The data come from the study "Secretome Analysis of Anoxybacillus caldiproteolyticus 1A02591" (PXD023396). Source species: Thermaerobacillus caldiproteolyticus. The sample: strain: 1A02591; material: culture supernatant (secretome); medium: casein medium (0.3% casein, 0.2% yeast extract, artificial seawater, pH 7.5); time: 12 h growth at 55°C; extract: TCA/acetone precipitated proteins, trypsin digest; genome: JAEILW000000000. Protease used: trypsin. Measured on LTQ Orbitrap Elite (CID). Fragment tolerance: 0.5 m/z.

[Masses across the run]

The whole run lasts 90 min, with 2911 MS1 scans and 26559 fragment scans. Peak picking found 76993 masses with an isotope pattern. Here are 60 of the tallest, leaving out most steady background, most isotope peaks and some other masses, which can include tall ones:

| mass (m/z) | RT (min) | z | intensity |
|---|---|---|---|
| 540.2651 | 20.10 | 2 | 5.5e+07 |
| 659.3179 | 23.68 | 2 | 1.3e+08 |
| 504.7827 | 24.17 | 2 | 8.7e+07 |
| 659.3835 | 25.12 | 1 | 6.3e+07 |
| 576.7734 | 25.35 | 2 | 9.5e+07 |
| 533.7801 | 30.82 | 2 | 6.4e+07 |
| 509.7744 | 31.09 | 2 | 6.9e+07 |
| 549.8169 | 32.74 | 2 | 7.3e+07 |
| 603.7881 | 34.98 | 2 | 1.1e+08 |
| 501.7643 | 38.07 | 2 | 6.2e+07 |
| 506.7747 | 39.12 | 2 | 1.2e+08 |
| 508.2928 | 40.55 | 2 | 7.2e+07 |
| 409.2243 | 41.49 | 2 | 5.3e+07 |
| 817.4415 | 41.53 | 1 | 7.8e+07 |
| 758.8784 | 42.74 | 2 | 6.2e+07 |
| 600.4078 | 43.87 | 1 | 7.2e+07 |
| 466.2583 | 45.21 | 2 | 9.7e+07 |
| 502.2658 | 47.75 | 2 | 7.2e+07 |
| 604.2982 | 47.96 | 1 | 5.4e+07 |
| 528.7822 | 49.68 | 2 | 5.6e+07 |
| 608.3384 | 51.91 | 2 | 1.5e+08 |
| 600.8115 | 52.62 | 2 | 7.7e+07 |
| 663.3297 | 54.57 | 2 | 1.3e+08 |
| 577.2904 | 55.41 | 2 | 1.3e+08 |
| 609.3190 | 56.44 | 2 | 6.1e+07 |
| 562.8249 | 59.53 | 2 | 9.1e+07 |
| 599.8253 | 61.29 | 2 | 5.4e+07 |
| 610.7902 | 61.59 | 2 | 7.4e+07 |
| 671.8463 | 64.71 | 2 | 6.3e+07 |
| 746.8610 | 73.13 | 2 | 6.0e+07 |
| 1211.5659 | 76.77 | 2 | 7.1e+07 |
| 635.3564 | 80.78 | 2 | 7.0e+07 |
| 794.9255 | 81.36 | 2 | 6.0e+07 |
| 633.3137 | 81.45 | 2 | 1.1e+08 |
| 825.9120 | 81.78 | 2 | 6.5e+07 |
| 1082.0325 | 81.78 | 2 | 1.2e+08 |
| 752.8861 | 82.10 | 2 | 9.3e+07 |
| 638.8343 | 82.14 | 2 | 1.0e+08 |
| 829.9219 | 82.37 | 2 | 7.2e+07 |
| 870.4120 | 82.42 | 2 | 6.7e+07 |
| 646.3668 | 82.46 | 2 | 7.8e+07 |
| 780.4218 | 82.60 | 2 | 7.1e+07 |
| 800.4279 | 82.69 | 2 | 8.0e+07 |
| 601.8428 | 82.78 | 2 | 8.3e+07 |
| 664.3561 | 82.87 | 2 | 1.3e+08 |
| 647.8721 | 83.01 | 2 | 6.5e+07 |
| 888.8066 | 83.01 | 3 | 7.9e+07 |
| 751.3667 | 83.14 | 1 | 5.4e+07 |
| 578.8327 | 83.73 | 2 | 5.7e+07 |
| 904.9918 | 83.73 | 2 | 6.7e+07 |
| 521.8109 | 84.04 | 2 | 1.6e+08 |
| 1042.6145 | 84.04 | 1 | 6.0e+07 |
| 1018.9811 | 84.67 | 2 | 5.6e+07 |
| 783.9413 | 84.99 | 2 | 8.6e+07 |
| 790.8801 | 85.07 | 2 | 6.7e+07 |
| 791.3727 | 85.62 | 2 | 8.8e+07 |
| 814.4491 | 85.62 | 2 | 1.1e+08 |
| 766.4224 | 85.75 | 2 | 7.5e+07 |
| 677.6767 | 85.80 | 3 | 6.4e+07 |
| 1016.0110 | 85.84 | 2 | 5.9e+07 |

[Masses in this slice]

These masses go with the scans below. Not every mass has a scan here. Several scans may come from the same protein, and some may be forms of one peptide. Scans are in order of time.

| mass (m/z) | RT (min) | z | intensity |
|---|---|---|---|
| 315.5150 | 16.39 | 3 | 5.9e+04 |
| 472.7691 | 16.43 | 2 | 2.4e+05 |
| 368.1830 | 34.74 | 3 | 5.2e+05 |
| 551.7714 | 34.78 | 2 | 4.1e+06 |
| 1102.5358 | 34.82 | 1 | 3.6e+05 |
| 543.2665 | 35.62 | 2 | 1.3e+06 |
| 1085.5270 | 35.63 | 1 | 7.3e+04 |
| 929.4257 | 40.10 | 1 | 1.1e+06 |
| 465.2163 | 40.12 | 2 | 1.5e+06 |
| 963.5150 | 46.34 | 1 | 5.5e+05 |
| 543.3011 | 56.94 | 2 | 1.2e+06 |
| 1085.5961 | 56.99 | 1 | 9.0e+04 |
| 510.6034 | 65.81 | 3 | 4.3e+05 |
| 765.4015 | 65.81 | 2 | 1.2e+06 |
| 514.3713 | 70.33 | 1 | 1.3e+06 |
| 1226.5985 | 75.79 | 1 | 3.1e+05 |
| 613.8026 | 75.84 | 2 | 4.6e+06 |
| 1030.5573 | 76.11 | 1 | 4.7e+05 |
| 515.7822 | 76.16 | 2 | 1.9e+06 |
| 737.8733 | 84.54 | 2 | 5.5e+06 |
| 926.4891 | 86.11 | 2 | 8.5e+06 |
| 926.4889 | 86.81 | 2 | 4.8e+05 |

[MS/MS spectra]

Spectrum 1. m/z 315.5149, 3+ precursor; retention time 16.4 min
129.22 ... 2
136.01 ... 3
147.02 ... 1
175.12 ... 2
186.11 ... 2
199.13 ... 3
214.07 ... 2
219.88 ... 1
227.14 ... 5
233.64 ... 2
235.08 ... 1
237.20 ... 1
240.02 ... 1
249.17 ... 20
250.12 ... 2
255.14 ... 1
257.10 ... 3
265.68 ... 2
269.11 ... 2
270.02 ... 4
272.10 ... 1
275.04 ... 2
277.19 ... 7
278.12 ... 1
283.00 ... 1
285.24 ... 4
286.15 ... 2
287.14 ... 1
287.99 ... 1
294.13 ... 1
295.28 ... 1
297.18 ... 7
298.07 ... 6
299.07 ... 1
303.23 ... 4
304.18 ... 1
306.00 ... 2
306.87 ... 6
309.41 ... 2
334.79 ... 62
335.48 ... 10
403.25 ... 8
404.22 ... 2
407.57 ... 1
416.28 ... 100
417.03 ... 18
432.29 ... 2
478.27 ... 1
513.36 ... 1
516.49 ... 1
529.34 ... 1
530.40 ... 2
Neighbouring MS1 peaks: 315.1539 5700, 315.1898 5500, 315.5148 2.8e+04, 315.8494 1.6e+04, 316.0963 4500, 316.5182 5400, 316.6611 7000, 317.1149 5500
Leading candidate: IYVHEKR (confidence 99%)
Marked peaks:
129.22 ... 2 [n/a]
136.01 ... 3 [imm(Y)]
147.02 ... 1 [n/a]
175.12 ... 2 [y1+]
186.11 ... 2 [n/a]
199.13 ... 3 [n/a]
214.07 ... 2 [n/a]
219.88 ... 1 [n/a]
227.14 ... 5 [n/a]
233.64 ... 2 [n/a]
235.08 ... 1 [n/a]
237.20 ... 1 [n/a]
240.02 ... 1 [n/a]
249.17 ... 20 [a2+]
250.12 ... 2 [n/a]
255.14 ... 1 [n/a]
257.10 ... 3 [n/a]
265.68 ... 2 [n/a]
269.11 ... 2 [n/a]
270.02 ... 4 [n/a]
272.10 ... 1 [n/a]
275.04 ... 2 [n/a]
277.19 ... 7 [b2+]
278.12 ... 1 [n/a]
283.00 ... 1 [n/a]
285.24 ... 4 [n/a]
286.15 ... 2 [n/a]
287.14 ... 1 [n/a]
287.99 ... 1 [n/a]
294.13 ... 1 [n/a]
295.28 ... 1 [n/a]
297.18 ... 7 [n/a]
298.07 ... 6 [n/a]
299.07 ... 1 [n/a]
303.23 ... 4 [y2+]
304.18 ... 1 [n/a]
306.00 ... 2 [n/a]
306.87 ... 6 [n/a]
309.41 ... 2 [n/a]
334.79 ... 62 [y5++]
335.48 ... 10 [n/a]
403.25 ... 8 [n/a]
404.22 ... 2 [n/a]
407.57 ... 1 [n/a]
416.28 ... 100 [y6++]
417.03 ... 18 [n/a]
432.29 ... 2 [n/a]
478.27 ... 1 [n/a]
513.36 ... 1 [n/a]
516.49 ... 1 [n/a]
529.34 ... 1 [n/a]
530.40 ... 2 [n/a]

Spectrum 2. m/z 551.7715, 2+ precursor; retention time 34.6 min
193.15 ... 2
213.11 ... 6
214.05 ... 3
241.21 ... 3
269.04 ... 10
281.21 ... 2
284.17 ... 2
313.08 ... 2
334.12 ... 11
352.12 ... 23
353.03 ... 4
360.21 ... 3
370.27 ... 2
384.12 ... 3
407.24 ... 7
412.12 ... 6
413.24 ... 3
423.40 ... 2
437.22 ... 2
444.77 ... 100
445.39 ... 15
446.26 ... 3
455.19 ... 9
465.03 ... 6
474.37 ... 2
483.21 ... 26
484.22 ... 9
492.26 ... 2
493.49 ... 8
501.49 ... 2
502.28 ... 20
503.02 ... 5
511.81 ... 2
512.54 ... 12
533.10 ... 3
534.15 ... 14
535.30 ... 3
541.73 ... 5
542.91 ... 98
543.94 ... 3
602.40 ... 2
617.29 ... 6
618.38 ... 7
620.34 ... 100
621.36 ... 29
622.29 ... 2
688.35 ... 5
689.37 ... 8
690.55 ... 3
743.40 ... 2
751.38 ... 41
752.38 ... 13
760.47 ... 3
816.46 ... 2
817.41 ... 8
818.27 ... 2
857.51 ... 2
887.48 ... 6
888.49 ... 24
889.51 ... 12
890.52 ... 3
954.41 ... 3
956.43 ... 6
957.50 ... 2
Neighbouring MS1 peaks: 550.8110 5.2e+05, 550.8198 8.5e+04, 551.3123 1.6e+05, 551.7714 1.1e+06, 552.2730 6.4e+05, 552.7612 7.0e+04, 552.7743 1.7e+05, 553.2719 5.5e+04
Leading candidate: VDHMPYGGVK (confidence 99%)
Marked peaks:
193.15 ... 2 [n/a]
213.11 ... 6 [n/a]
214.05 ... 3 [n/a]
241.21 ... 3 [n/a]
269.04 ... 10 [n/a]
281.21 ... 2 [n/a]
284.17 ... 2 [n/a]
313.08 ... 2 [n/a]
334.12 ... 11 [b3-H2O+]
352.12 ... 23 [b3+]
353.03 ... 4 [b3+ iso1]
360.21 ... 3 [y4+]
370.27 ... 2 [n/a]
384.12 ... 3 [n/a]
407.24 ... 7 [n/a]
412.12 ... 6 [n/a]
413.24 ... 3 [n/a]
423.40 ... 2 [n/a]
437.22 ... 2 [n/a]
444.77 ... 100 [y8++]
445.39 ... 15 [n/a]
446.26 ... 3 [n/a]
455.19 ... 9 [a4+]
465.03 ... 6 [n/a]
474.37 ... 2 [n/a]
483.21 ... 26 [b4+]
484.22 ... 9 [b4+ iso1]
492.26 ... 2 [n/a]
493.49 ... 8 [n/a]
501.49 ... 2 [n/a]
502.28 ... 20 [y9++]
503.02 ... 5 [n/a]
511.81 ... 2 [n/a]
512.54 ... 12 [n/a]
533.10 ... 3 [n/a]
534.15 ... 14 [n/a]
535.30 ... 3 [n/a]
541.73 ... 5 [n/a]
542.91 ... 98 [parent-H2O++]
543.94 ... 3 [n/a]
602.40 ... 2 [n/a]
617.29 ... 6 [n/a]
618.38 ... 7 [n/a]
620.34 ... 100 [y6+]
621.36 ... 29 [y6+ iso1]
622.29 ... 2 [n/a]
688.35 ... 5 [n/a]
689.37 ... 8 [n/a]
690.55 ... 3 [n/a]
743.40 ... 2 [b6+]
751.38 ... 41 [y7+]
752.38 ... 13 [y7+ iso1]
760.47 ... 3 [n/a]
816.46 ... 2 [n/a]
817.41 ... 8 [n/a]
818.27 ... 2 [n/a]
857.51 ... 2 [n/a]
887.48 ... 6 [n/a]
888.49 ... 24 [y8+]
889.51 ... 12 [y8+ iso1]
890.52 ... 3 [n/a]
954.41 ... 3 [n/a]
956.43 ... 6 [b9+]
957.50 ... 2 [b9+ iso1]

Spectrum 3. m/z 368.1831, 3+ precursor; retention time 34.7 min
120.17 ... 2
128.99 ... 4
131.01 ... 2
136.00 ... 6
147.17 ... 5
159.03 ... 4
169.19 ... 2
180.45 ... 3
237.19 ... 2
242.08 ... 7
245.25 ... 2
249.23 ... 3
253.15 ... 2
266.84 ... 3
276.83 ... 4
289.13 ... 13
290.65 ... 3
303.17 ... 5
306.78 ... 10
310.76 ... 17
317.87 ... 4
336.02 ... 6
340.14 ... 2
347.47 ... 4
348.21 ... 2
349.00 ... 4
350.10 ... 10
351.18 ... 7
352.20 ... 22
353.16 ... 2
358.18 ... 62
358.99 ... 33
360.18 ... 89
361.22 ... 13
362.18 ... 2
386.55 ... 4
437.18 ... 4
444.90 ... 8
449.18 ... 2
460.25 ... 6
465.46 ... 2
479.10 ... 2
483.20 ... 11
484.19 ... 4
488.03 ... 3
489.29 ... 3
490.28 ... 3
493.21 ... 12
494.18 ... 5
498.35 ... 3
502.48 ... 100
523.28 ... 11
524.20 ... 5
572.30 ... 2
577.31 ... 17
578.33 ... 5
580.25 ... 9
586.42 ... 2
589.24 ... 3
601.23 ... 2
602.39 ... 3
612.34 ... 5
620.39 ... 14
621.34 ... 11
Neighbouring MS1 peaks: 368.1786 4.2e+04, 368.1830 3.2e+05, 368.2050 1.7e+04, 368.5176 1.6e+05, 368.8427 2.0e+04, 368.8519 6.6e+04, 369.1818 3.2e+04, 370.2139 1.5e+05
The same neutral mass as scan 2, in a different charge state and at about the same time. The peaks in common include that scan's b3+, b4+, y4+, y6+, y8++ and y9++.
Leading candidate: VDHMPYGGVK (confidence 99%)
Marked peaks:
120.17 ... 2 [n/a]
128.99 ... 4 [n/a]
131.01 ... 2 [n/a]
136.00 ... 6 [imm(Y)]
147.17 ... 5 [y1+]
159.03 ... 4 [n/a]
169.19 ... 2 [n/a]
180.45 ... 3 [n/a]
237.19 ... 2 [n/a]
242.08 ... 7 [n/a]
245.25 ... 2 [n/a]
249.23 ... 3 [n/a]
253.15 ... 2 [n/a]
266.84 ... 3 [n/a]
276.83 ... 4 [n/a]
289.13 ... 13 [n/a]
290.65 ... 3 [n/a]
303.17 ... 5 [y3+]
306.78 ... 10 [n/a]
310.76 ... 17 [y6++]
317.87 ... 4 [n/a]
336.02 ... 6 [n/a]
340.14 ... 2 [n/a]
347.47 ... 4 [n/a]
348.21 ... 2 [n/a]
349.00 ... 4 [n/a]
350.10 ... 10 [n/a]
351.18 ... 7 [n/a]
352.20 ... 22 [b3+]
353.16 ... 2 [b3+ iso1]
358.18 ... 62 [n/a]
358.99 ... 33 [n/a]
360.18 ... 89 [y4+]
361.22 ... 13 [y4+ iso1]
362.18 ... 2 [n/a]
386.55 ... 4 [n/a]
437.18 ... 4 [n/a]
444.90 ... 8 [y8++]
449.18 ... 2 [n/a]
460.25 ... 6 [n/a]
465.46 ... 2 [n/a]
479.10 ... 2 [n/a]
483.20 ... 11 [b4+]
484.19 ... 4 [b4+ iso1]
488.03 ... 3 [n/a]
489.29 ... 3 [n/a]
490.28 ... 3 [n/a]
493.21 ... 12 [y9-H2O++]
494.18 ... 5 [n/a]
498.35 ... 3 [n/a]
502.48 ... 100 [y9++]
523.28 ... 11 [y5+]
524.20 ... 5 [y5+ iso1]
572.30 ... 2 [n/a]
577.31 ... 17 [n/a]
578.33 ... 5 [n/a]
580.25 ... 9 [b5+]
586.42 ... 2 [n/a]
589.24 ... 3 [n/a]
601.23 ... 2 [n/a]
602.39 ... 3 [n/a]
612.34 ... 5 [n/a]
620.39 ... 14 [y6+]
621.34 ... 11 [n/a]

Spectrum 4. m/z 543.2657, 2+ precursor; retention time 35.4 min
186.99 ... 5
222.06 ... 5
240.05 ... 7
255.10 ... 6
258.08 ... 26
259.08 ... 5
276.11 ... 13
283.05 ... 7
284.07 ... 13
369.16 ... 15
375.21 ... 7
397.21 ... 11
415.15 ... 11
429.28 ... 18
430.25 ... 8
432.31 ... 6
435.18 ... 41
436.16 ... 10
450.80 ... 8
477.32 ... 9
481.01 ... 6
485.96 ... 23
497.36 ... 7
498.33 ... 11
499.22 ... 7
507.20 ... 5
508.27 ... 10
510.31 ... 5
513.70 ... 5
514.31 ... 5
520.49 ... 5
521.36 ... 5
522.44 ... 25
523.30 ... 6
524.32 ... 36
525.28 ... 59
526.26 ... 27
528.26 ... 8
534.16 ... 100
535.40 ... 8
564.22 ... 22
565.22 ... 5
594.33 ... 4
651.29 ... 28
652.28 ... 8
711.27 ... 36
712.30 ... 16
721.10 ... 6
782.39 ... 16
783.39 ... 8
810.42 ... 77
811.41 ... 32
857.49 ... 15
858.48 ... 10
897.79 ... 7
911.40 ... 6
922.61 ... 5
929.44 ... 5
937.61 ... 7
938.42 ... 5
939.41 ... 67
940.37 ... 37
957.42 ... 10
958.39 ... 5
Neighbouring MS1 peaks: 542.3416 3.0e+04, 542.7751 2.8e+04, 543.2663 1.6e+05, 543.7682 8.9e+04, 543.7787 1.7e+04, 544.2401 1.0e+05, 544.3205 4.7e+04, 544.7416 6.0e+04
Leading candidate: RYDEFVEK (confidence 99%)
Marked peaks:
186.99 ... 5 [n/a]
222.06 ... 5 [n/a]
240.05 ... 7 [n/a]
255.10 ... 6 [n/a]
258.08 ... 26 [y2-H2O+]
259.08 ... 5 [n/a]
276.11 ... 13 [y2+]
283.05 ... 7 [n/a]
284.07 ... 13 [n/a]
369.16 ... 15 [n/a]
375.21 ... 7 [y3+]
397.21 ... 11 [n/a]
415.15 ... 11 [n/a]
429.28 ... 18 [n/a]
430.25 ... 8 [n/a]
432.31 ... 6 [n/a]
435.18 ... 41 [b3+]
436.16 ... 10 [b3+ iso1]
450.80 ... 8 [n/a]
477.32 ... 9 [n/a]
481.01 ... 6 [n/a]
485.96 ... 23 [n/a]
497.36 ... 7 [n/a]
498.33 ... 11 [n/a]
499.22 ... 7 [n/a]
507.20 ... 5 [n/a]
508.27 ... 10 [n/a]
510.31 ... 5 [n/a]
513.70 ... 5 [n/a]
514.31 ... 5 [n/a]
520.49 ... 5 [n/a]
521.36 ... 5 [n/a]
522.44 ... 25 [n/a]
523.30 ... 6 [n/a]
524.32 ... 36 [n/a]
525.28 ... 59 [n/a]
526.26 ... 27 [n/a]
528.26 ... 8 [n/a]
534.16 ... 100 [parent-H2O++]
535.40 ... 8 [n/a]
564.22 ... 22 [b4+]
565.22 ... 5 [b4+ iso1]
594.33 ... 4 [n/a]
651.29 ... 28 [y5+]
652.28 ... 8 [y5+ iso1]
711.27 ... 36 [b5+]
712.30 ... 16 [b5+ iso1]
721.10 ... 6 [n/a]
782.39 ... 16 [a6+]
783.39 ... 8 [n/a]
810.42 ... 77 [b6+]
811.41 ... 32 [b6+ iso1]
857.49 ... 15 [n/a]
858.48 ... 10 [n/a]
897.79 ... 7 [n/a]
911.40 ... 6 [n/a]
922.61 ... 5 [n/a]
929.44 ... 5 [y7+]
937.61 ... 7 [n/a]
938.42 ... 5 [n/a]
939.41 ... 67 [b7+]
940.37 ... 37 [b7+ iso1]
957.42 ... 10 [n/a]
958.39 ... 5 [n/a]

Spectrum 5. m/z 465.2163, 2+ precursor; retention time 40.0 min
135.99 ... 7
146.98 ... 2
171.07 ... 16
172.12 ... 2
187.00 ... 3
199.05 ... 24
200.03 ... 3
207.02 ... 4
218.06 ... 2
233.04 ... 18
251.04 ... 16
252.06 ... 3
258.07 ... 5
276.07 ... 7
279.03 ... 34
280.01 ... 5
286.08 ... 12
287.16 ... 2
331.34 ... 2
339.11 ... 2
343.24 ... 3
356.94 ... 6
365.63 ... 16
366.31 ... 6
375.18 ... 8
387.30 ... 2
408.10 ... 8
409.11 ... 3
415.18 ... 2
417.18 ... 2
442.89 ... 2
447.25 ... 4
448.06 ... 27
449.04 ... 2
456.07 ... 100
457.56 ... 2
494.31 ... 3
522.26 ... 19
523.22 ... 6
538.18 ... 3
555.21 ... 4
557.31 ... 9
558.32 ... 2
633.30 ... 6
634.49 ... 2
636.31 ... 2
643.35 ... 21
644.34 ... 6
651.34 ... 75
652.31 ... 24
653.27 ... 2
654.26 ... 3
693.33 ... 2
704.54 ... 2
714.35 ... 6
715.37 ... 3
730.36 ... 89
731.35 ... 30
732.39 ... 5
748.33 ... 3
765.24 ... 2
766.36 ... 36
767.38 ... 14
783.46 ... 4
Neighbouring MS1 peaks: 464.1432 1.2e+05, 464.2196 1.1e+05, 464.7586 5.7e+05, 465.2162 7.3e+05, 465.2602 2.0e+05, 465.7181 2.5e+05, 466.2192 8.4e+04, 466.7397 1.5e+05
Against scan 4, the neutral mass is about 156.10 Da lighter. Recurring here: that scan's y2+, y3+ and y5+. Moved by the same mass: scan 4's b3+ to 279.03 (b2+ here), b4+ to 408.10 (b3+ here), b5+ to 555.21 (b4+ here), b6+ to 654.26 (b5+ here).
Leading candidate: YDEFVEK (confidence 99%)
Marked peaks:
135.99 ... 7 [n/a]
146.98 ... 2 [y1+]
171.07 ... 16 [n/a]
172.12 ... 2 [n/a]
187.00 ... 3 [n/a]
199.05 ... 24 [n/a]
200.03 ... 3 [n/a]
207.02 ... 4 [n/a]
218.06 ... 2 [n/a]
233.04 ... 18 [n/a]
251.04 ... 16 [a2+]
252.06 ... 3 [n/a]
258.07 ... 5 [y2-H2O+]
276.07 ... 7 [y2+]
279.03 ... 34 [b2+]
280.01 ... 5 [n/a]
286.08 ... 12 [n/a]
287.16 ... 2 [n/a]
331.34 ... 2 [n/a]
339.11 ... 2 [n/a]
343.24 ... 3 [n/a]
356.94 ... 6 [n/a]
365.63 ... 16 [n/a]
366.31 ... 6 [n/a]
375.18 ... 8 [y3+]
387.30 ... 2 [n/a]
408.10 ... 8 [b3+]
409.11 ... 3 [n/a]
415.18 ... 2 [n/a]
417.18 ... 2 [n/a]
442.89 ... 2 [n/a]
447.25 ... 4 [n/a]
448.06 ... 27 [n/a]
449.04 ... 2 [n/a]
456.07 ... 100 [parent-H2O++]
457.56 ... 2 [n/a]
494.31 ... 3 [n/a]
522.26 ... 19 [y4+]
523.22 ... 6 [y4+ iso1]
538.18 ... 3 [n/a]
555.21 ... 4 [b4+]
557.31 ... 9 [n/a]
558.32 ... 2 [n/a]
633.30 ... 6 [y5-H2O+]
634.49 ... 2 [y5-H2O+ iso1]
636.31 ... 2 [n/a]
643.35 ... 21 [n/a]
644.34 ... 6 [n/a]
651.34 ... 75 [y5+]
652.31 ... 24 [y5+ iso1]
653.27 ... 2 [n/a]
654.26 ... 3 [b5+]
693.33 ... 2 [n/a]
704.54 ... 2 [n/a]
714.35 ... 6 [n/a]
715.37 ... 3 [n/a]
730.36 ... 89 [n/a]
731.35 ... 30 [n/a]
732.39 ... 5 [n/a]
748.33 ... 3 [y6-H2O+]
765.24 ... 2 [b6-H2O+]
766.36 ... 36 [y6+]
767.38 ... 14 [y6+ iso1]
783.46 ... 4 [n/a]

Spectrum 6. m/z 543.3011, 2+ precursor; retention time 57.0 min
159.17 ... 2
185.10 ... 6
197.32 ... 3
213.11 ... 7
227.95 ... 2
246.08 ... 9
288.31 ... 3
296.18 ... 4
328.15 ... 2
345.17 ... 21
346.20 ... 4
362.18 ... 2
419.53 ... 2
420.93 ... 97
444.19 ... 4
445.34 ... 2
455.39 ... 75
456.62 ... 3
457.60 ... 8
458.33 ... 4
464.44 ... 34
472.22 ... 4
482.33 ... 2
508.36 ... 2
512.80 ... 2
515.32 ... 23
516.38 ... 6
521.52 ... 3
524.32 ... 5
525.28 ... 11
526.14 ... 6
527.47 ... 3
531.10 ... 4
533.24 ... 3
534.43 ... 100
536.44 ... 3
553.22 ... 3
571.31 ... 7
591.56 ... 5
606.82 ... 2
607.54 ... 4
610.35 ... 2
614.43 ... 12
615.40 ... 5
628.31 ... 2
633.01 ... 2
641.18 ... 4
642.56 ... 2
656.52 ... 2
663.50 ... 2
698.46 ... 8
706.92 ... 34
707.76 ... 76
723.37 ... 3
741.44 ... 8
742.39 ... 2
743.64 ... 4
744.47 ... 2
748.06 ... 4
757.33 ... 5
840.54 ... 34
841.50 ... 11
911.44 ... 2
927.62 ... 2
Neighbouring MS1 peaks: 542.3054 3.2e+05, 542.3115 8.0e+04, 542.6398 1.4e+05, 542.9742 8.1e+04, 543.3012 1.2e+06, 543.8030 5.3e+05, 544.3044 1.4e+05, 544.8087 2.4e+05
Leading candidate: TGSPEVGIGIR (confidence 99%)
Marked peaks:
159.17 ... 2 [n/a]
185.10 ... 6 [n/a]
197.32 ... 3 [n/a]
213.11 ... 7 [n/a]
227.95 ... 2 [n/a]
246.08 ... 9 [b3+]
288.31 ... 3 [y2+]
296.18 ... 4 [n/a]
328.15 ... 2 [n/a]
345.17 ... 21 [y3+]
346.20 ... 4 [n/a]
362.18 ... 2 [n/a]
419.53 ... 2 [n/a]
420.93 ... 97 [y8++]
444.19 ... 4 [a5+]
445.34 ... 2 [n/a]
455.39 ... 75 [y9-H2O++]
456.62 ... 3 [n/a]
457.60 ... 8 [n/a]
458.33 ... 4 [y4+]
464.44 ... 34 [y9++]
472.22 ... 4 [b5+]
482.33 ... 2 [n/a]
508.36 ... 2 [n/a]
512.80 ... 2 [n/a]
515.32 ... 23 [y5+]
516.38 ... 6 [y5+ iso1]
521.52 ... 3 [n/a]
524.32 ... 5 [n/a]
525.28 ... 11 [n/a]
526.14 ... 6 [n/a]
527.47 ... 3 [n/a]
531.10 ... 4 [n/a]
533.24 ... 3 [n/a]
534.43 ... 100 [parent-H2O++]
536.44 ... 3 [n/a]
553.22 ... 3 [b6-H2O+]
571.31 ... 7 [b6+]
591.56 ... 5 [n/a]
606.82 ... 2 [n/a]
607.54 ... 4 [n/a]
610.35 ... 2 [b7-H2O+]
614.43 ... 12 [y6+]
615.40 ... 5 [y6+ iso1]
628.31 ... 2 [b7+]
633.01 ... 2 [n/a]
641.18 ... 4 [n/a]
642.56 ... 2 [n/a]
656.52 ... 2 [n/a]
663.50 ... 2 [n/a]
698.46 ... 8 [n/a]
706.92 ... 34 [n/a]
707.76 ... 76 [n/a]
723.37 ... 3 [b8-H2O+]
741.44 ... 8 [b8+]
742.39 ... 2 [b8+ iso1]
743.64 ... 4 [n/a]
744.47 ... 2 [n/a]
748.06 ... 4 [n/a]
757.33 ... 5 [n/a]
840.54 ... 34 [y8+]
841.50 ... 11 [y8+ iso1]
911.44 ... 2 [n/a]
927.62 ... 2 [y9+]

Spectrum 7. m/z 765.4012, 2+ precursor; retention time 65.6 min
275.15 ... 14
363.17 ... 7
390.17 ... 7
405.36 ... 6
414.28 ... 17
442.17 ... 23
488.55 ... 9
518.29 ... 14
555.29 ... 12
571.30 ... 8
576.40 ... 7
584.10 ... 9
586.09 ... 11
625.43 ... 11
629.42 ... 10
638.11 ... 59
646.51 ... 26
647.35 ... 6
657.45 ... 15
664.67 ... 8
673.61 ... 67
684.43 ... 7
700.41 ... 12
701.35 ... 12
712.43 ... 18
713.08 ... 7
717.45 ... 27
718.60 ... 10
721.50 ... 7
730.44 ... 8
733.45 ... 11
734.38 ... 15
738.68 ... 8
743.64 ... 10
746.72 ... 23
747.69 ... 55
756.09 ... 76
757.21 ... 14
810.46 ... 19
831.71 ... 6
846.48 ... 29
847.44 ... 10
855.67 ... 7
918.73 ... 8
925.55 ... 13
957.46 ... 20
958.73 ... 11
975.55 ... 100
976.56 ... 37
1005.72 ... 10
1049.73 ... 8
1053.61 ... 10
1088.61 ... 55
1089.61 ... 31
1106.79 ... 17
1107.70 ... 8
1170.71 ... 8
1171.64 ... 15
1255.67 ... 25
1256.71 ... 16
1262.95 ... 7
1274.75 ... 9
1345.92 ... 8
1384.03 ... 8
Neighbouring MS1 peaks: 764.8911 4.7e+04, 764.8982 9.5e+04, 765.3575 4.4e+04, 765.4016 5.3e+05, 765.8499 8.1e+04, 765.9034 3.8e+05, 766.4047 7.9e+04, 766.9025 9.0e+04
Leading candidate: ALAWIEEAKQDGAK (confidence 99%)
Marked peaks:
275.15 ... 14 [y3+]
363.17 ... 7 [n/a]
390.17 ... 7 [y4+]
405.36 ... 6 [n/a]
414.28 ... 17 [a4+]
442.17 ... 23 [b4+]
488.55 ... 9 [y9++]
518.29 ... 14 [y5+]
555.29 ... 12 [b5+]
571.30 ... 8 [n/a]
576.40 ... 7 [n/a]
584.10 ... 9 [n/a]
586.09 ... 11 [n/a]
625.43 ... 11 [n/a]
629.42 ... 10 [n/a]
638.11 ... 59 [y11++]
646.51 ... 26 [y6+]
647.35 ... 6 [y6+ iso1]
657.45 ... 15 [n/a]
664.67 ... 8 [n/a]
673.61 ... 67 [y12++]
684.43 ... 7 [b6+]
700.41 ... 12 [y7-NH3+]
701.35 ... 12 [n/a]
712.43 ... 18 [n/a]
713.08 ... 7 [n/a]
717.45 ... 27 [y7+]
718.60 ... 10 [y7+ iso1]
721.50 ... 7 [n/a]
730.44 ... 8 [n/a]
733.45 ... 11 [n/a]
734.38 ... 15 [n/a]
738.68 ... 8 [n/a]
743.64 ... 10 [n/a]
746.72 ... 23 [n/a]
747.69 ... 55 [n/a]
756.09 ... 76 [parent-H2O++]
757.21 ... 14 [n/a]
810.46 ... 19 [n/a]
831.71 ... 6 [n/a]
846.48 ... 29 [y8+]
847.44 ... 10 [y8+ iso1]
855.67 ... 7 [n/a]
918.73 ... 8 [n/a]
925.55 ... 13 [n/a]
957.46 ... 20 [y9-H2O+]
958.73 ... 11 [n/a]
975.55 ... 100 [y9+]
976.56 ... 37 [y9+ iso1]
1005.72 ... 10 [n/a]
1049.73 ... 8 [n/a]
1053.61 ... 10 [n/a]
1088.61 ... 55 [y10+]
1089.61 ... 31 [y10+ iso1]
1106.79 ... 17 [n/a]
1107.70 ... 8 [n/a]
1170.71 ... 8 [n/a]
1171.64 ... 15 [n/a]
1255.67 ... 25 [b11+]
1256.71 ... 16 [n/a]
1262.95 ... 7 [n/a]
1274.75 ... 9 [y11+]
1345.92 ... 8 [n/a]
1384.03 ... 8 [n/a]

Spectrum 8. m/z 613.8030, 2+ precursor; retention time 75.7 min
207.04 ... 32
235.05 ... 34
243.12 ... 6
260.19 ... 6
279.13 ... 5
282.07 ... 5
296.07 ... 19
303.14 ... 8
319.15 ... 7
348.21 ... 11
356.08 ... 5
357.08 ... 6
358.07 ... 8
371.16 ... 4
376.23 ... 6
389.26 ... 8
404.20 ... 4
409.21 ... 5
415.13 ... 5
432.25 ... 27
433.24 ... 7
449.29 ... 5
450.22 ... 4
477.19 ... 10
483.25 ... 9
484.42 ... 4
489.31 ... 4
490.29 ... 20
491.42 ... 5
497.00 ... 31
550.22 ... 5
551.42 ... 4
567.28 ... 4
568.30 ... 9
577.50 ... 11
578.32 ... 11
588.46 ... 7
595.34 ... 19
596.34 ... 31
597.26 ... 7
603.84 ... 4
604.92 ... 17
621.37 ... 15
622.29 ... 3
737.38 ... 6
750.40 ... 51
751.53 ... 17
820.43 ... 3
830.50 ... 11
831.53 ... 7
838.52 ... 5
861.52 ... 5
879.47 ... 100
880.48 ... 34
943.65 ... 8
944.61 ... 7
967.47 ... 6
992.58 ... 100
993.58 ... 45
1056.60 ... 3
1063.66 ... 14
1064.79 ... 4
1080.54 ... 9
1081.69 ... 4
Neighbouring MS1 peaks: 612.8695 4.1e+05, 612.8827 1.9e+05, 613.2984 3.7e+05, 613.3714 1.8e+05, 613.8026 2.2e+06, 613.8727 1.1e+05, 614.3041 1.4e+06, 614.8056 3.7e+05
Leading candidate: YAIEEMTELK (confidence 99%)
Marked peaks:
207.04 ... 32 [a2+]
235.05 ... 34 [b2+]
243.12 ... 6 [y2-NH3+]
260.19 ... 6 [y2+]
279.13 ... 5 [n/a]
282.07 ... 5 [n/a]
296.07 ... 19 [n/a]
303.14 ... 8 [n/a]
319.15 ... 7 [n/a]
348.21 ... 11 [b3+]
356.08 ... 5 [n/a]
357.08 ... 6 [n/a]
358.07 ... 8 [n/a]
371.16 ... 4 [n/a]
376.23 ... 6 [n/a]
389.26 ... 8 [y3+]
404.20 ... 4 [n/a]
409.21 ... 5 [n/a]
415.13 ... 5 [n/a]
432.25 ... 27 [n/a]
433.24 ... 7 [n/a]
449.29 ... 5 [a4+]
450.22 ... 4 [n/a]
477.19 ... 10 [b4+]
483.25 ... 9 [n/a]
484.42 ... 4 [n/a]
489.31 ... 4 [n/a]
490.29 ... 20 [y4+]
491.42 ... 5 [y4+ iso1]
497.00 ... 31 [y8++]
550.22 ... 5 [n/a]
551.42 ... 4 [n/a]
567.28 ... 4 [n/a]
568.30 ... 9 [n/a]
577.50 ... 11 [n/a]
578.32 ... 11 [n/a]
588.46 ... 7 [n/a]
595.34 ... 19 [n/a]
596.34 ... 31 [n/a]
597.26 ... 7 [n/a]
603.84 ... 4 [n/a]
604.92 ... 17 [parent-H2O++]
621.37 ... 15 [y5+]
622.29 ... 3 [y5+ iso1]
737.38 ... 6 [b6+]
750.40 ... 51 [y6+]
751.53 ... 17 [y6+ iso1]
820.43 ... 3 [b7-H2O+]
830.50 ... 11 [n/a]
831.53 ... 7 [n/a]
838.52 ... 5 [b7+]
861.52 ... 5 [y7-H2O+]
879.47 ... 100 [y7+]
880.48 ... 34 [y7+ iso1]
943.65 ... 8 [n/a]
944.61 ... 7 [n/a]
967.47 ... 6 [b8+]
992.58 ... 100 [y8+]
993.58 ... 45 [y8+ iso1]
1056.60 ... 3 [n/a]
1063.66 ... 14 [y9+]
1064.79 ... 4 [y9+ iso1]
1080.54 ... 9 [b9+]
1081.69 ... 4 [b9+ iso1]

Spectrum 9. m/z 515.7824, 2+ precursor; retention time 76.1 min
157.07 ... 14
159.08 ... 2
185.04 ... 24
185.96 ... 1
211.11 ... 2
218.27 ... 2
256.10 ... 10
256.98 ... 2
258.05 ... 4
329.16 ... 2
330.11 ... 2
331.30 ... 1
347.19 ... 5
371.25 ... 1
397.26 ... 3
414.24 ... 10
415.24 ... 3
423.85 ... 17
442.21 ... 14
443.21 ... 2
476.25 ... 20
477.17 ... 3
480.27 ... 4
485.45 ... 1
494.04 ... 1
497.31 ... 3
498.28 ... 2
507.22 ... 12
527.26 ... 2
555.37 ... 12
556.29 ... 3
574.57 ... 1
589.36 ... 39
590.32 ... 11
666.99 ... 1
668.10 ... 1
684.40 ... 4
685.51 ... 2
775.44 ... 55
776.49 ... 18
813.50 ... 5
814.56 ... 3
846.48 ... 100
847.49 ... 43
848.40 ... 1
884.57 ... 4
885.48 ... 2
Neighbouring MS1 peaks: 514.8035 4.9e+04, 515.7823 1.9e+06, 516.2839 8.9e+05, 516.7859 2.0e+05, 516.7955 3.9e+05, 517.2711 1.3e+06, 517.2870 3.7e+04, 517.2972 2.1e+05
Compared with scan 7, this peptide measures about 499.24 Da lighter. Shared peaks include scan 7's b4+, b5+ and b6+. Moved by the same mass: that scan's y7+ to 218.27 (y2+ here), y8+ to 347.19 (y3+ here), y9+ to 476.25 (y4+ here), y10+ to 589.36 (y5+ here), y11+ to 775.44 (y6+ here).
Leading candidate: ALAWIEEAK (confidence 99%)
Marked peaks:
157.07 ... 14 [a2+]
159.08 ... 2 [imm(W)]
185.04 ... 24 [b2+]
185.96 ... 1 [n/a]
211.11 ... 2 [n/a]
218.27 ... 2 [y2+]
256.10 ... 10 [b3+]
256.98 ... 2 [n/a]
258.05 ... 4 [n/a]
329.16 ... 2 [n/a]
330.11 ... 2 [n/a]
331.30 ... 1 [n/a]
347.19 ... 5 [y3+]
371.25 ... 1 [n/a]
397.26 ... 3 [n/a]
414.24 ... 10 [a4+]
415.24 ... 3 [n/a]
423.85 ... 17 [y7++]
442.21 ... 14 [b4+]
443.21 ... 2 [b4+ iso1]
476.25 ... 20 [y4+]
477.17 ... 3 [y4+ iso1]
480.27 ... 4 [y8++]
485.45 ... 1 [n/a]
494.04 ... 1 [n/a]
497.31 ... 3 [n/a]
498.28 ... 2 [n/a]
507.22 ... 12 [n/a]
527.26 ... 2 [n/a]
555.37 ... 12 [b5+]
556.29 ... 3 [b5+ iso1]
574.57 ... 1 [n/a]
589.36 ... 39 [y5+]
590.32 ... 11 [y5+ iso1]
666.99 ... 1 [n/a]
668.10 ... 1 [n/a]
684.40 ... 4 [b6+]
685.51 ... 2 [b6+ iso1]
775.44 ... 55 [y6+]
776.49 ... 18 [y6+ iso1]
813.50 ... 5 [b7+]
814.56 ... 3 [b7+ iso1]
846.48 ... 100 [y7+]
847.49 ... 43 [y7+ iso1]
848.40 ... 1 [n/a]
884.57 ... 4 [b8+]
885.48 ... 2 [b8+ iso1]

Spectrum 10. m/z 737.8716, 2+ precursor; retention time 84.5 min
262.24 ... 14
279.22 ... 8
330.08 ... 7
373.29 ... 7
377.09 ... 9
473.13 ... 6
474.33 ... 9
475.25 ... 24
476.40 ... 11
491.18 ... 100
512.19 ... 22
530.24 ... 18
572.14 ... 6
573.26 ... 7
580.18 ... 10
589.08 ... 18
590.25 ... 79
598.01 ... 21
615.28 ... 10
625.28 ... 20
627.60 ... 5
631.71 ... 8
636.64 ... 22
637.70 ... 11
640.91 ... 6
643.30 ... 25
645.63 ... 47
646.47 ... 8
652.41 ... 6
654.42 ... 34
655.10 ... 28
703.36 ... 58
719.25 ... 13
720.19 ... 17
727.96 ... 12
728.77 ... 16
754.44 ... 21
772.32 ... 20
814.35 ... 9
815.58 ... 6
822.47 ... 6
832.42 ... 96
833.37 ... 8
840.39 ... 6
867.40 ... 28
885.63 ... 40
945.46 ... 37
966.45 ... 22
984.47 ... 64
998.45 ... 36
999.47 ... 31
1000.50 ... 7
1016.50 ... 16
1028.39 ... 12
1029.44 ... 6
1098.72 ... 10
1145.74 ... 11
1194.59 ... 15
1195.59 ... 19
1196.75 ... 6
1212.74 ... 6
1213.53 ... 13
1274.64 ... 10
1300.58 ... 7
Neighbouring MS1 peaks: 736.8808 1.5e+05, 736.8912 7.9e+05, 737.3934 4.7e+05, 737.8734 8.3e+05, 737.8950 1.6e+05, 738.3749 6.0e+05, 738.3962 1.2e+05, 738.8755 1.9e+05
Leading candidate: SIEEAIELVNDSR (confidence 99%)
Marked peaks:
262.24 ... 14 [y2+]
279.22 ... 8 [n/a]
330.08 ... 7 [b3+]
373.29 ... 7 [n/a]
377.09 ... 9 [y3+]
473.13 ... 6 [n/a]
474.33 ... 9 [n/a]
475.25 ... 24 [n/a]
476.40 ... 11 [n/a]
491.18 ... 100 [y4+]
512.19 ... 22 [b5-H2O+]
530.24 ... 18 [b5+]
572.14 ... 6 [n/a]
573.26 ... 7 [n/a]
580.18 ... 10 [n/a]
589.08 ... 18 [n/a]
590.25 ... 79 [y5+]
598.01 ... 21 [n/a]
615.28 ... 10 [a6+]
625.28 ... 20 [b6-H2O+]
627.60 ... 5 [n/a]
631.71 ... 8 [n/a]
636.64 ... 22 [n/a]
637.70 ... 11 [n/a]
640.91 ... 6 [n/a]
643.30 ... 25 [b6+]
645.63 ... 47 [n/a]
646.47 ... 8 [n/a]
652.41 ... 6 [n/a]
654.42 ... 34 [n/a]
655.10 ... 28 [n/a]
703.36 ... 58 [y6+]
719.25 ... 13 [n/a]
720.19 ... 17 [n/a]
727.96 ... 12 [n/a]
728.77 ... 16 [parent-H2O++]
754.44 ... 21 [n/a]
772.32 ... 20 [b7+]
814.35 ... 9 [y7-H2O+]
815.58 ... 6 [n/a]
822.47 ... 6 [n/a]
832.42 ... 96 [y7+]
833.37 ... 8 [y7+ iso1]
840.39 ... 6 [n/a]
867.40 ... 28 [b8-H2O+]
885.63 ... 40 [n/a]
945.46 ... 37 [y8+]
966.45 ... 22 [b9-H2O+]
984.47 ... 64 [b9+]
998.45 ... 36 [n/a]
999.47 ... 31 [n/a]
1000.50 ... 7 [n/a]
1016.50 ... 16 [y9+]
1028.39 ... 12 [n/a]
1029.44 ... 6 [n/a]
1098.72 ... 10 [n/a]
1145.74 ... 11 [n/a]
1194.59 ... 15 [n/a]
1195.59 ... 19 [b11-H2O+]
1196.75 ... 6 [b11-H2O+ iso1]
1212.74 ... 6 [n/a]
1213.53 ... 13 [b11+]
1274.64 ... 10 [y11+]
1300.58 ... 7 [b12+]

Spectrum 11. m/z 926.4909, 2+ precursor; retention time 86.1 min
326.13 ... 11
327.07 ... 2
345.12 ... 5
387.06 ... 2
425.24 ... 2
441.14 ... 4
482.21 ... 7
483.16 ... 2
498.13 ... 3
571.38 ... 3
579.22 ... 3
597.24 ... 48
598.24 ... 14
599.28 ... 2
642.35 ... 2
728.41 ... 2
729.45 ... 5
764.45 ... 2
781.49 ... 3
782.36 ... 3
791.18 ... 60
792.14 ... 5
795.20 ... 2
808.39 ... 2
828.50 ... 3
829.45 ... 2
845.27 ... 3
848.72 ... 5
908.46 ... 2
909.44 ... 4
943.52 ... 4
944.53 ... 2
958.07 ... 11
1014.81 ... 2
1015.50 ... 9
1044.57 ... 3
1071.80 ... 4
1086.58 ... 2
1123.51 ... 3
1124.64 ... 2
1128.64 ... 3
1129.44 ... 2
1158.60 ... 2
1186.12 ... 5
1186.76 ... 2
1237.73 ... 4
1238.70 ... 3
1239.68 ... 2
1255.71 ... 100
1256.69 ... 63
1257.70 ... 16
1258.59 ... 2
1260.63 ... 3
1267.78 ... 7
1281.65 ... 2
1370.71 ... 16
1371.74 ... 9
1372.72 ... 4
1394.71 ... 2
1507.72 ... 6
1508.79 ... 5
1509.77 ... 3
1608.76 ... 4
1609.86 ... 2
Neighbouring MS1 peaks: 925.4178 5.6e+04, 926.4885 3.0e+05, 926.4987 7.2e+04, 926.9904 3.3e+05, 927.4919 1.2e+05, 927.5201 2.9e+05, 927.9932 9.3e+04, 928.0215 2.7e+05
Leading candidate: VGDPLDPNTDVSALITPK (confidence 99%)
Marked peaks:
326.13 ... 11 [n/a]
327.07 ... 2 [n/a]
345.12 ... 5 [y3+]
387.06 ... 2 [n/a]
425.24 ... 2 [n/a]
441.14 ... 4 [n/a]
482.21 ... 7 [b5+]
483.16 ... 2 [b5+ iso1]
498.13 ... 3 [n/a]
571.38 ... 3 [y5+]
579.22 ... 3 [b6-H2O+]
597.24 ... 48 [b6+]
598.24 ... 14 [b6+ iso1]
599.28 ... 2 [n/a]
642.35 ... 2 [y6+]
728.41 ... 2 [n/a]
729.45 ... 5 [y7+]
764.45 ... 2 [n/a]
781.49 ... 3 [n/a]
782.36 ... 3 [n/a]
791.18 ... 60 [y15++]
792.14 ... 5 [n/a]
795.20 ... 2 [n/a]
808.39 ... 2 [b8+]
828.50 ... 3 [y8+]
829.45 ... 2 [y8+ iso1]
845.27 ... 3 [n/a]
848.72 ... 5 [n/a]
908.46 ... 2 [n/a]
909.44 ... 4 [b9+]
943.52 ... 4 [y9+]
944.53 ... 2 [y9+ iso1]
958.07 ... 11 [n/a]
1014.81 ... 2 [n/a]
1015.50 ... 9 [n/a]
1044.57 ... 3 [y10+]
1071.80 ... 4 [n/a]
1086.58 ... 2 [n/a]
1123.51 ... 3 [b11+]
1124.64 ... 2 [b11+ iso1]
1128.64 ... 3 [n/a]
1129.44 ... 2 [n/a]
1158.60 ... 2 [y11+]
1186.12 ... 5 [n/a]
1186.76 ... 2 [n/a]
1237.73 ... 4 [y12-H2O+]
1238.70 ... 3 [n/a]
1239.68 ... 2 [n/a]
1255.71 ... 100 [y12+]
1256.69 ... 63 [y12+ iso1]
1257.70 ... 16 [n/a]
1258.59 ... 2 [n/a]
1260.63 ... 3 [n/a]
1267.78 ... 7 [n/a]
1281.65 ... 2 [b13+]
1370.71 ... 16 [y13+]
1371.74 ... 9 [y13+ iso1]
1372.72 ... 4 [n/a]
1394.71 ... 2 [b14+]
1507.72 ... 6 [b15+]
1508.79 ... 5 [b15+ iso1]
1509.77 ... 3 [n/a]
1608.76 ... 4 [b16+]
1609.86 ... 2 [b16+ iso1]

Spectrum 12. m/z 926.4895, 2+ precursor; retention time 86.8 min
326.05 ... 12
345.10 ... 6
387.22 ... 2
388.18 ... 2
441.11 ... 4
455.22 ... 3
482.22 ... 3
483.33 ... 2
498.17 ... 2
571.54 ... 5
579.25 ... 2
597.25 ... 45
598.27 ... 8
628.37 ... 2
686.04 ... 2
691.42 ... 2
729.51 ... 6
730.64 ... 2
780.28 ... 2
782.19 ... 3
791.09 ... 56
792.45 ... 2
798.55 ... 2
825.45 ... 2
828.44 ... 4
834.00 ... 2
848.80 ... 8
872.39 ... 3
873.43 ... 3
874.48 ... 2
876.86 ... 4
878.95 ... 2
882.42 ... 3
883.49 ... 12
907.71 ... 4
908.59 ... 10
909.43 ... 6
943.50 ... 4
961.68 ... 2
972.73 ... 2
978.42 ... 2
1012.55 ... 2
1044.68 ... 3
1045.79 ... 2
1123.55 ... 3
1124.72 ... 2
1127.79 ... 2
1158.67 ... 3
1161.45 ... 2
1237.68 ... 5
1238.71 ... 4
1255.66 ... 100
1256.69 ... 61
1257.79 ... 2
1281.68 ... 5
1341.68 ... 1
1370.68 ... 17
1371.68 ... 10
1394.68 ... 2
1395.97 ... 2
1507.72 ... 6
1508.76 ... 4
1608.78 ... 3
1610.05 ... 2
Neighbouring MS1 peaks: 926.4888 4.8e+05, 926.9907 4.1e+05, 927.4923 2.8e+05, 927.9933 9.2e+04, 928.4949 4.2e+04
Same precursor as scan 11. Shared peaks include scan 11's y7+, y8+, y9+, y10+, y11+, y12+, y13+ and y15++.
Leading candidate: VGDPLDPNTDVSALITPK (confidence 99%)
Marked peaks:
326.05 ... 12 [n/a]
345.10 ... 6 [y3+]
387.22 ... 2 [n/a]
388.18 ... 2 [n/a]
441.11 ... 4 [n/a]
455.22 ... 3 [n/a]
482.22 ... 3 [b5+]
483.33 ... 2 [b5+ iso1]
498.17 ... 2 [n/a]
571.54 ... 5 [n/a]
579.25 ... 2 [b6-H2O+]
597.25 ... 45 [b6+]
598.27 ... 8 [b6+ iso1]
628.37 ... 2 [n/a]
686.04 ... 2 [n/a]
691.42 ... 2 [n/a]
729.51 ... 6 [y7+]
730.64 ... 2 [y7+ iso1]
780.28 ... 2 [n/a]
782.19 ... 3 [n/a]
791.09 ... 56 [y15++]
792.45 ... 2 [n/a]
798.55 ... 2 [n/a]
825.45 ... 2 [n/a]
828.44 ... 4 [y8+]
834.00 ... 2 [n/a]
848.80 ... 8 [n/a]
872.39 ... 3 [n/a]
873.43 ... 3 [n/a]
874.48 ... 2 [n/a]
876.86 ... 4 [y17++]
878.95 ... 2 [n/a]
882.42 ... 3 [n/a]
883.49 ... 12 [n/a]
907.71 ... 4 [n/a]
908.59 ... 10 [n/a]
909.43 ... 6 [b9+]
943.50 ... 4 [y9+]
961.68 ... 2 [n/a]
972.73 ... 2 [n/a]
978.42 ... 2 [n/a]
1012.55 ... 2 [n/a]
1044.68 ... 3 [y10+]
1045.79 ... 2 [y10+ iso1]
1123.55 ... 3 [b11+]
1124.72 ... 2 [b11+ iso1]
1127.79 ... 2 [n/a]
1158.67 ... 3 [y11+]
1161.45 ... 2 [n/a]
1237.68 ... 5 [y12-H2O+]
1238.71 ... 4 [n/a]
1255.66 ... 100 [y12+]
1256.69 ... 61 [y12+ iso1]
1257.79 ... 2 [n/a]
1281.68 ... 5 [b13+]
1341.68 ... 1 [n/a]
1370.68 ... 17 [y13+]
1371.68 ... 10 [y13+ iso1]
1394.68 ... 2 [b14+]
1395.97 ... 2 [n/a]
1507.72 ... 6 [b15+]
1508.76 ... 4 [b15+ iso1]
1608.78 ... 3 [b16+]
1610.05 ... 2 [n/a]

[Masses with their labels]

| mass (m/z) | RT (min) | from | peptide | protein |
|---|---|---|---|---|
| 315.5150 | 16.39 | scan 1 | IYVHEKR | Acyl-CoA reductase-like NAD-dependent aldehyde dehydrogenase (A0A7V9Z8R0) |
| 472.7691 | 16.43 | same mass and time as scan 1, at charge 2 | IYVHEKR | Acyl-CoA reductase-like NAD-dependent aldehyde dehydrogenase (A0A7V9Z8R0) |
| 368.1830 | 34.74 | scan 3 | VDHMPYGGVK | Acyl-CoA reductase-like NAD-dependent aldehyde dehydrogenase (A0A7V9Z8R0) |
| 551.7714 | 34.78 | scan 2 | VDHMPYGGVK | Acyl-CoA reductase-like NAD-dependent aldehyde dehydrogenase (A0A7V9Z8R0) |
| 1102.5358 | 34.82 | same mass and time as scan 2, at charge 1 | VDHMPYGGVK | Acyl-CoA reductase-like NAD-dependent aldehyde dehydrogenase (A0A7V9Z8R0) |
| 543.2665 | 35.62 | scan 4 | RYDEFVEK | Acyl-CoA reductase-like NAD-dependent aldehyde dehydrogenase (A0A7V9Z8R0) |
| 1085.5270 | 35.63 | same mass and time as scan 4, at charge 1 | RYDEFVEK | Acyl-CoA reductase-like NAD-dependent aldehyde dehydrogenase (A0A7V9Z8R0) |
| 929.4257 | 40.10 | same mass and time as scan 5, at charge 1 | YDEFVEK | Acyl-CoA reductase-like NAD-dependent aldehyde dehydrogenase (A0A7V9Z8R0) |
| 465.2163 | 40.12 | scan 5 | YDEFVEK | Acyl-CoA reductase-like NAD-dependent aldehyde dehydrogenase (A0A7V9Z8R0) |
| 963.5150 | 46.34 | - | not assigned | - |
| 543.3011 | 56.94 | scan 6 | TGSPEVGIGIR | Acyl-CoA reductase-like NAD-dependent aldehyde dehydrogenase (A0A7V9Z8R0) |
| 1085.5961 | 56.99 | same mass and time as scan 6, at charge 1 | TGSPEVGIGIR | Acyl-CoA reductase-like NAD-dependent aldehyde dehydrogenase (A0A7V9Z8R0) |
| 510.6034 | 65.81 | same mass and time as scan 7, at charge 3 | ALAWIEEAKQDGAK | Acyl-CoA reductase-like NAD-dependent aldehyde dehydrogenase (A0A7V9Z8R0) |
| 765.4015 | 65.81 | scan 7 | ALAWIEEAKQDGAK | Acyl-CoA reductase-like NAD-dependent aldehyde dehydrogenase (A0A7V9Z8R0) |
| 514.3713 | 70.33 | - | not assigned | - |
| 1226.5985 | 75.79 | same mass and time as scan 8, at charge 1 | YAIEEMTELK | Acyl-CoA reductase-like NAD-dependent aldehyde dehydrogenase (A0A7V9Z8R0) |
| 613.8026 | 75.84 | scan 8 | YAIEEMTELK | Acyl-CoA reductase-like NAD-dependent aldehyde dehydrogenase (A0A7V9Z8R0) |
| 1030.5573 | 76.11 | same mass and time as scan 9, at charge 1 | ALAWIEEAK | Acyl-CoA reductase-like NAD-dependent aldehyde dehydrogenase (A0A7V9Z8R0) |
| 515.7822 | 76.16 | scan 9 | ALAWIEEAK | Acyl-CoA reductase-like NAD-dependent aldehyde dehydrogenase (A0A7V9Z8R0) |
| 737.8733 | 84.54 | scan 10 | SIEEAIELVNDSR | Acyl-CoA reductase-like NAD-dependent aldehyde dehydrogenase (A0A7V9Z8R0) |
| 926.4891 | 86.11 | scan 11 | VGDPLDPNTDVSALITPK | Acyl-CoA reductase-like NAD-dependent aldehyde dehydrogenase (A0A7V9Z8R0) |
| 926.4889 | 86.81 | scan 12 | VGDPLDPNTDVSALITPK | Acyl-CoA reductase-like NAD-dependent aldehyde dehydrogenase (A0A7V9Z8R0) |

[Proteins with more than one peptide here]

- Scans 1, 2, 3, 4, 5, 6, 7, 8, 9, 10, 11 and 12: 10 peptides of Acyl-CoA reductase-like NAD-dependent aldehyde dehydrogenase (HNR31_002933, A0A7V9Z8R0, Thermaerobacillus caldiproteolyticus). These scans cover residues 246-256, 307-320, 330-347, 352-365, 408-420, 457-466 and 477-486 of its 494 residues.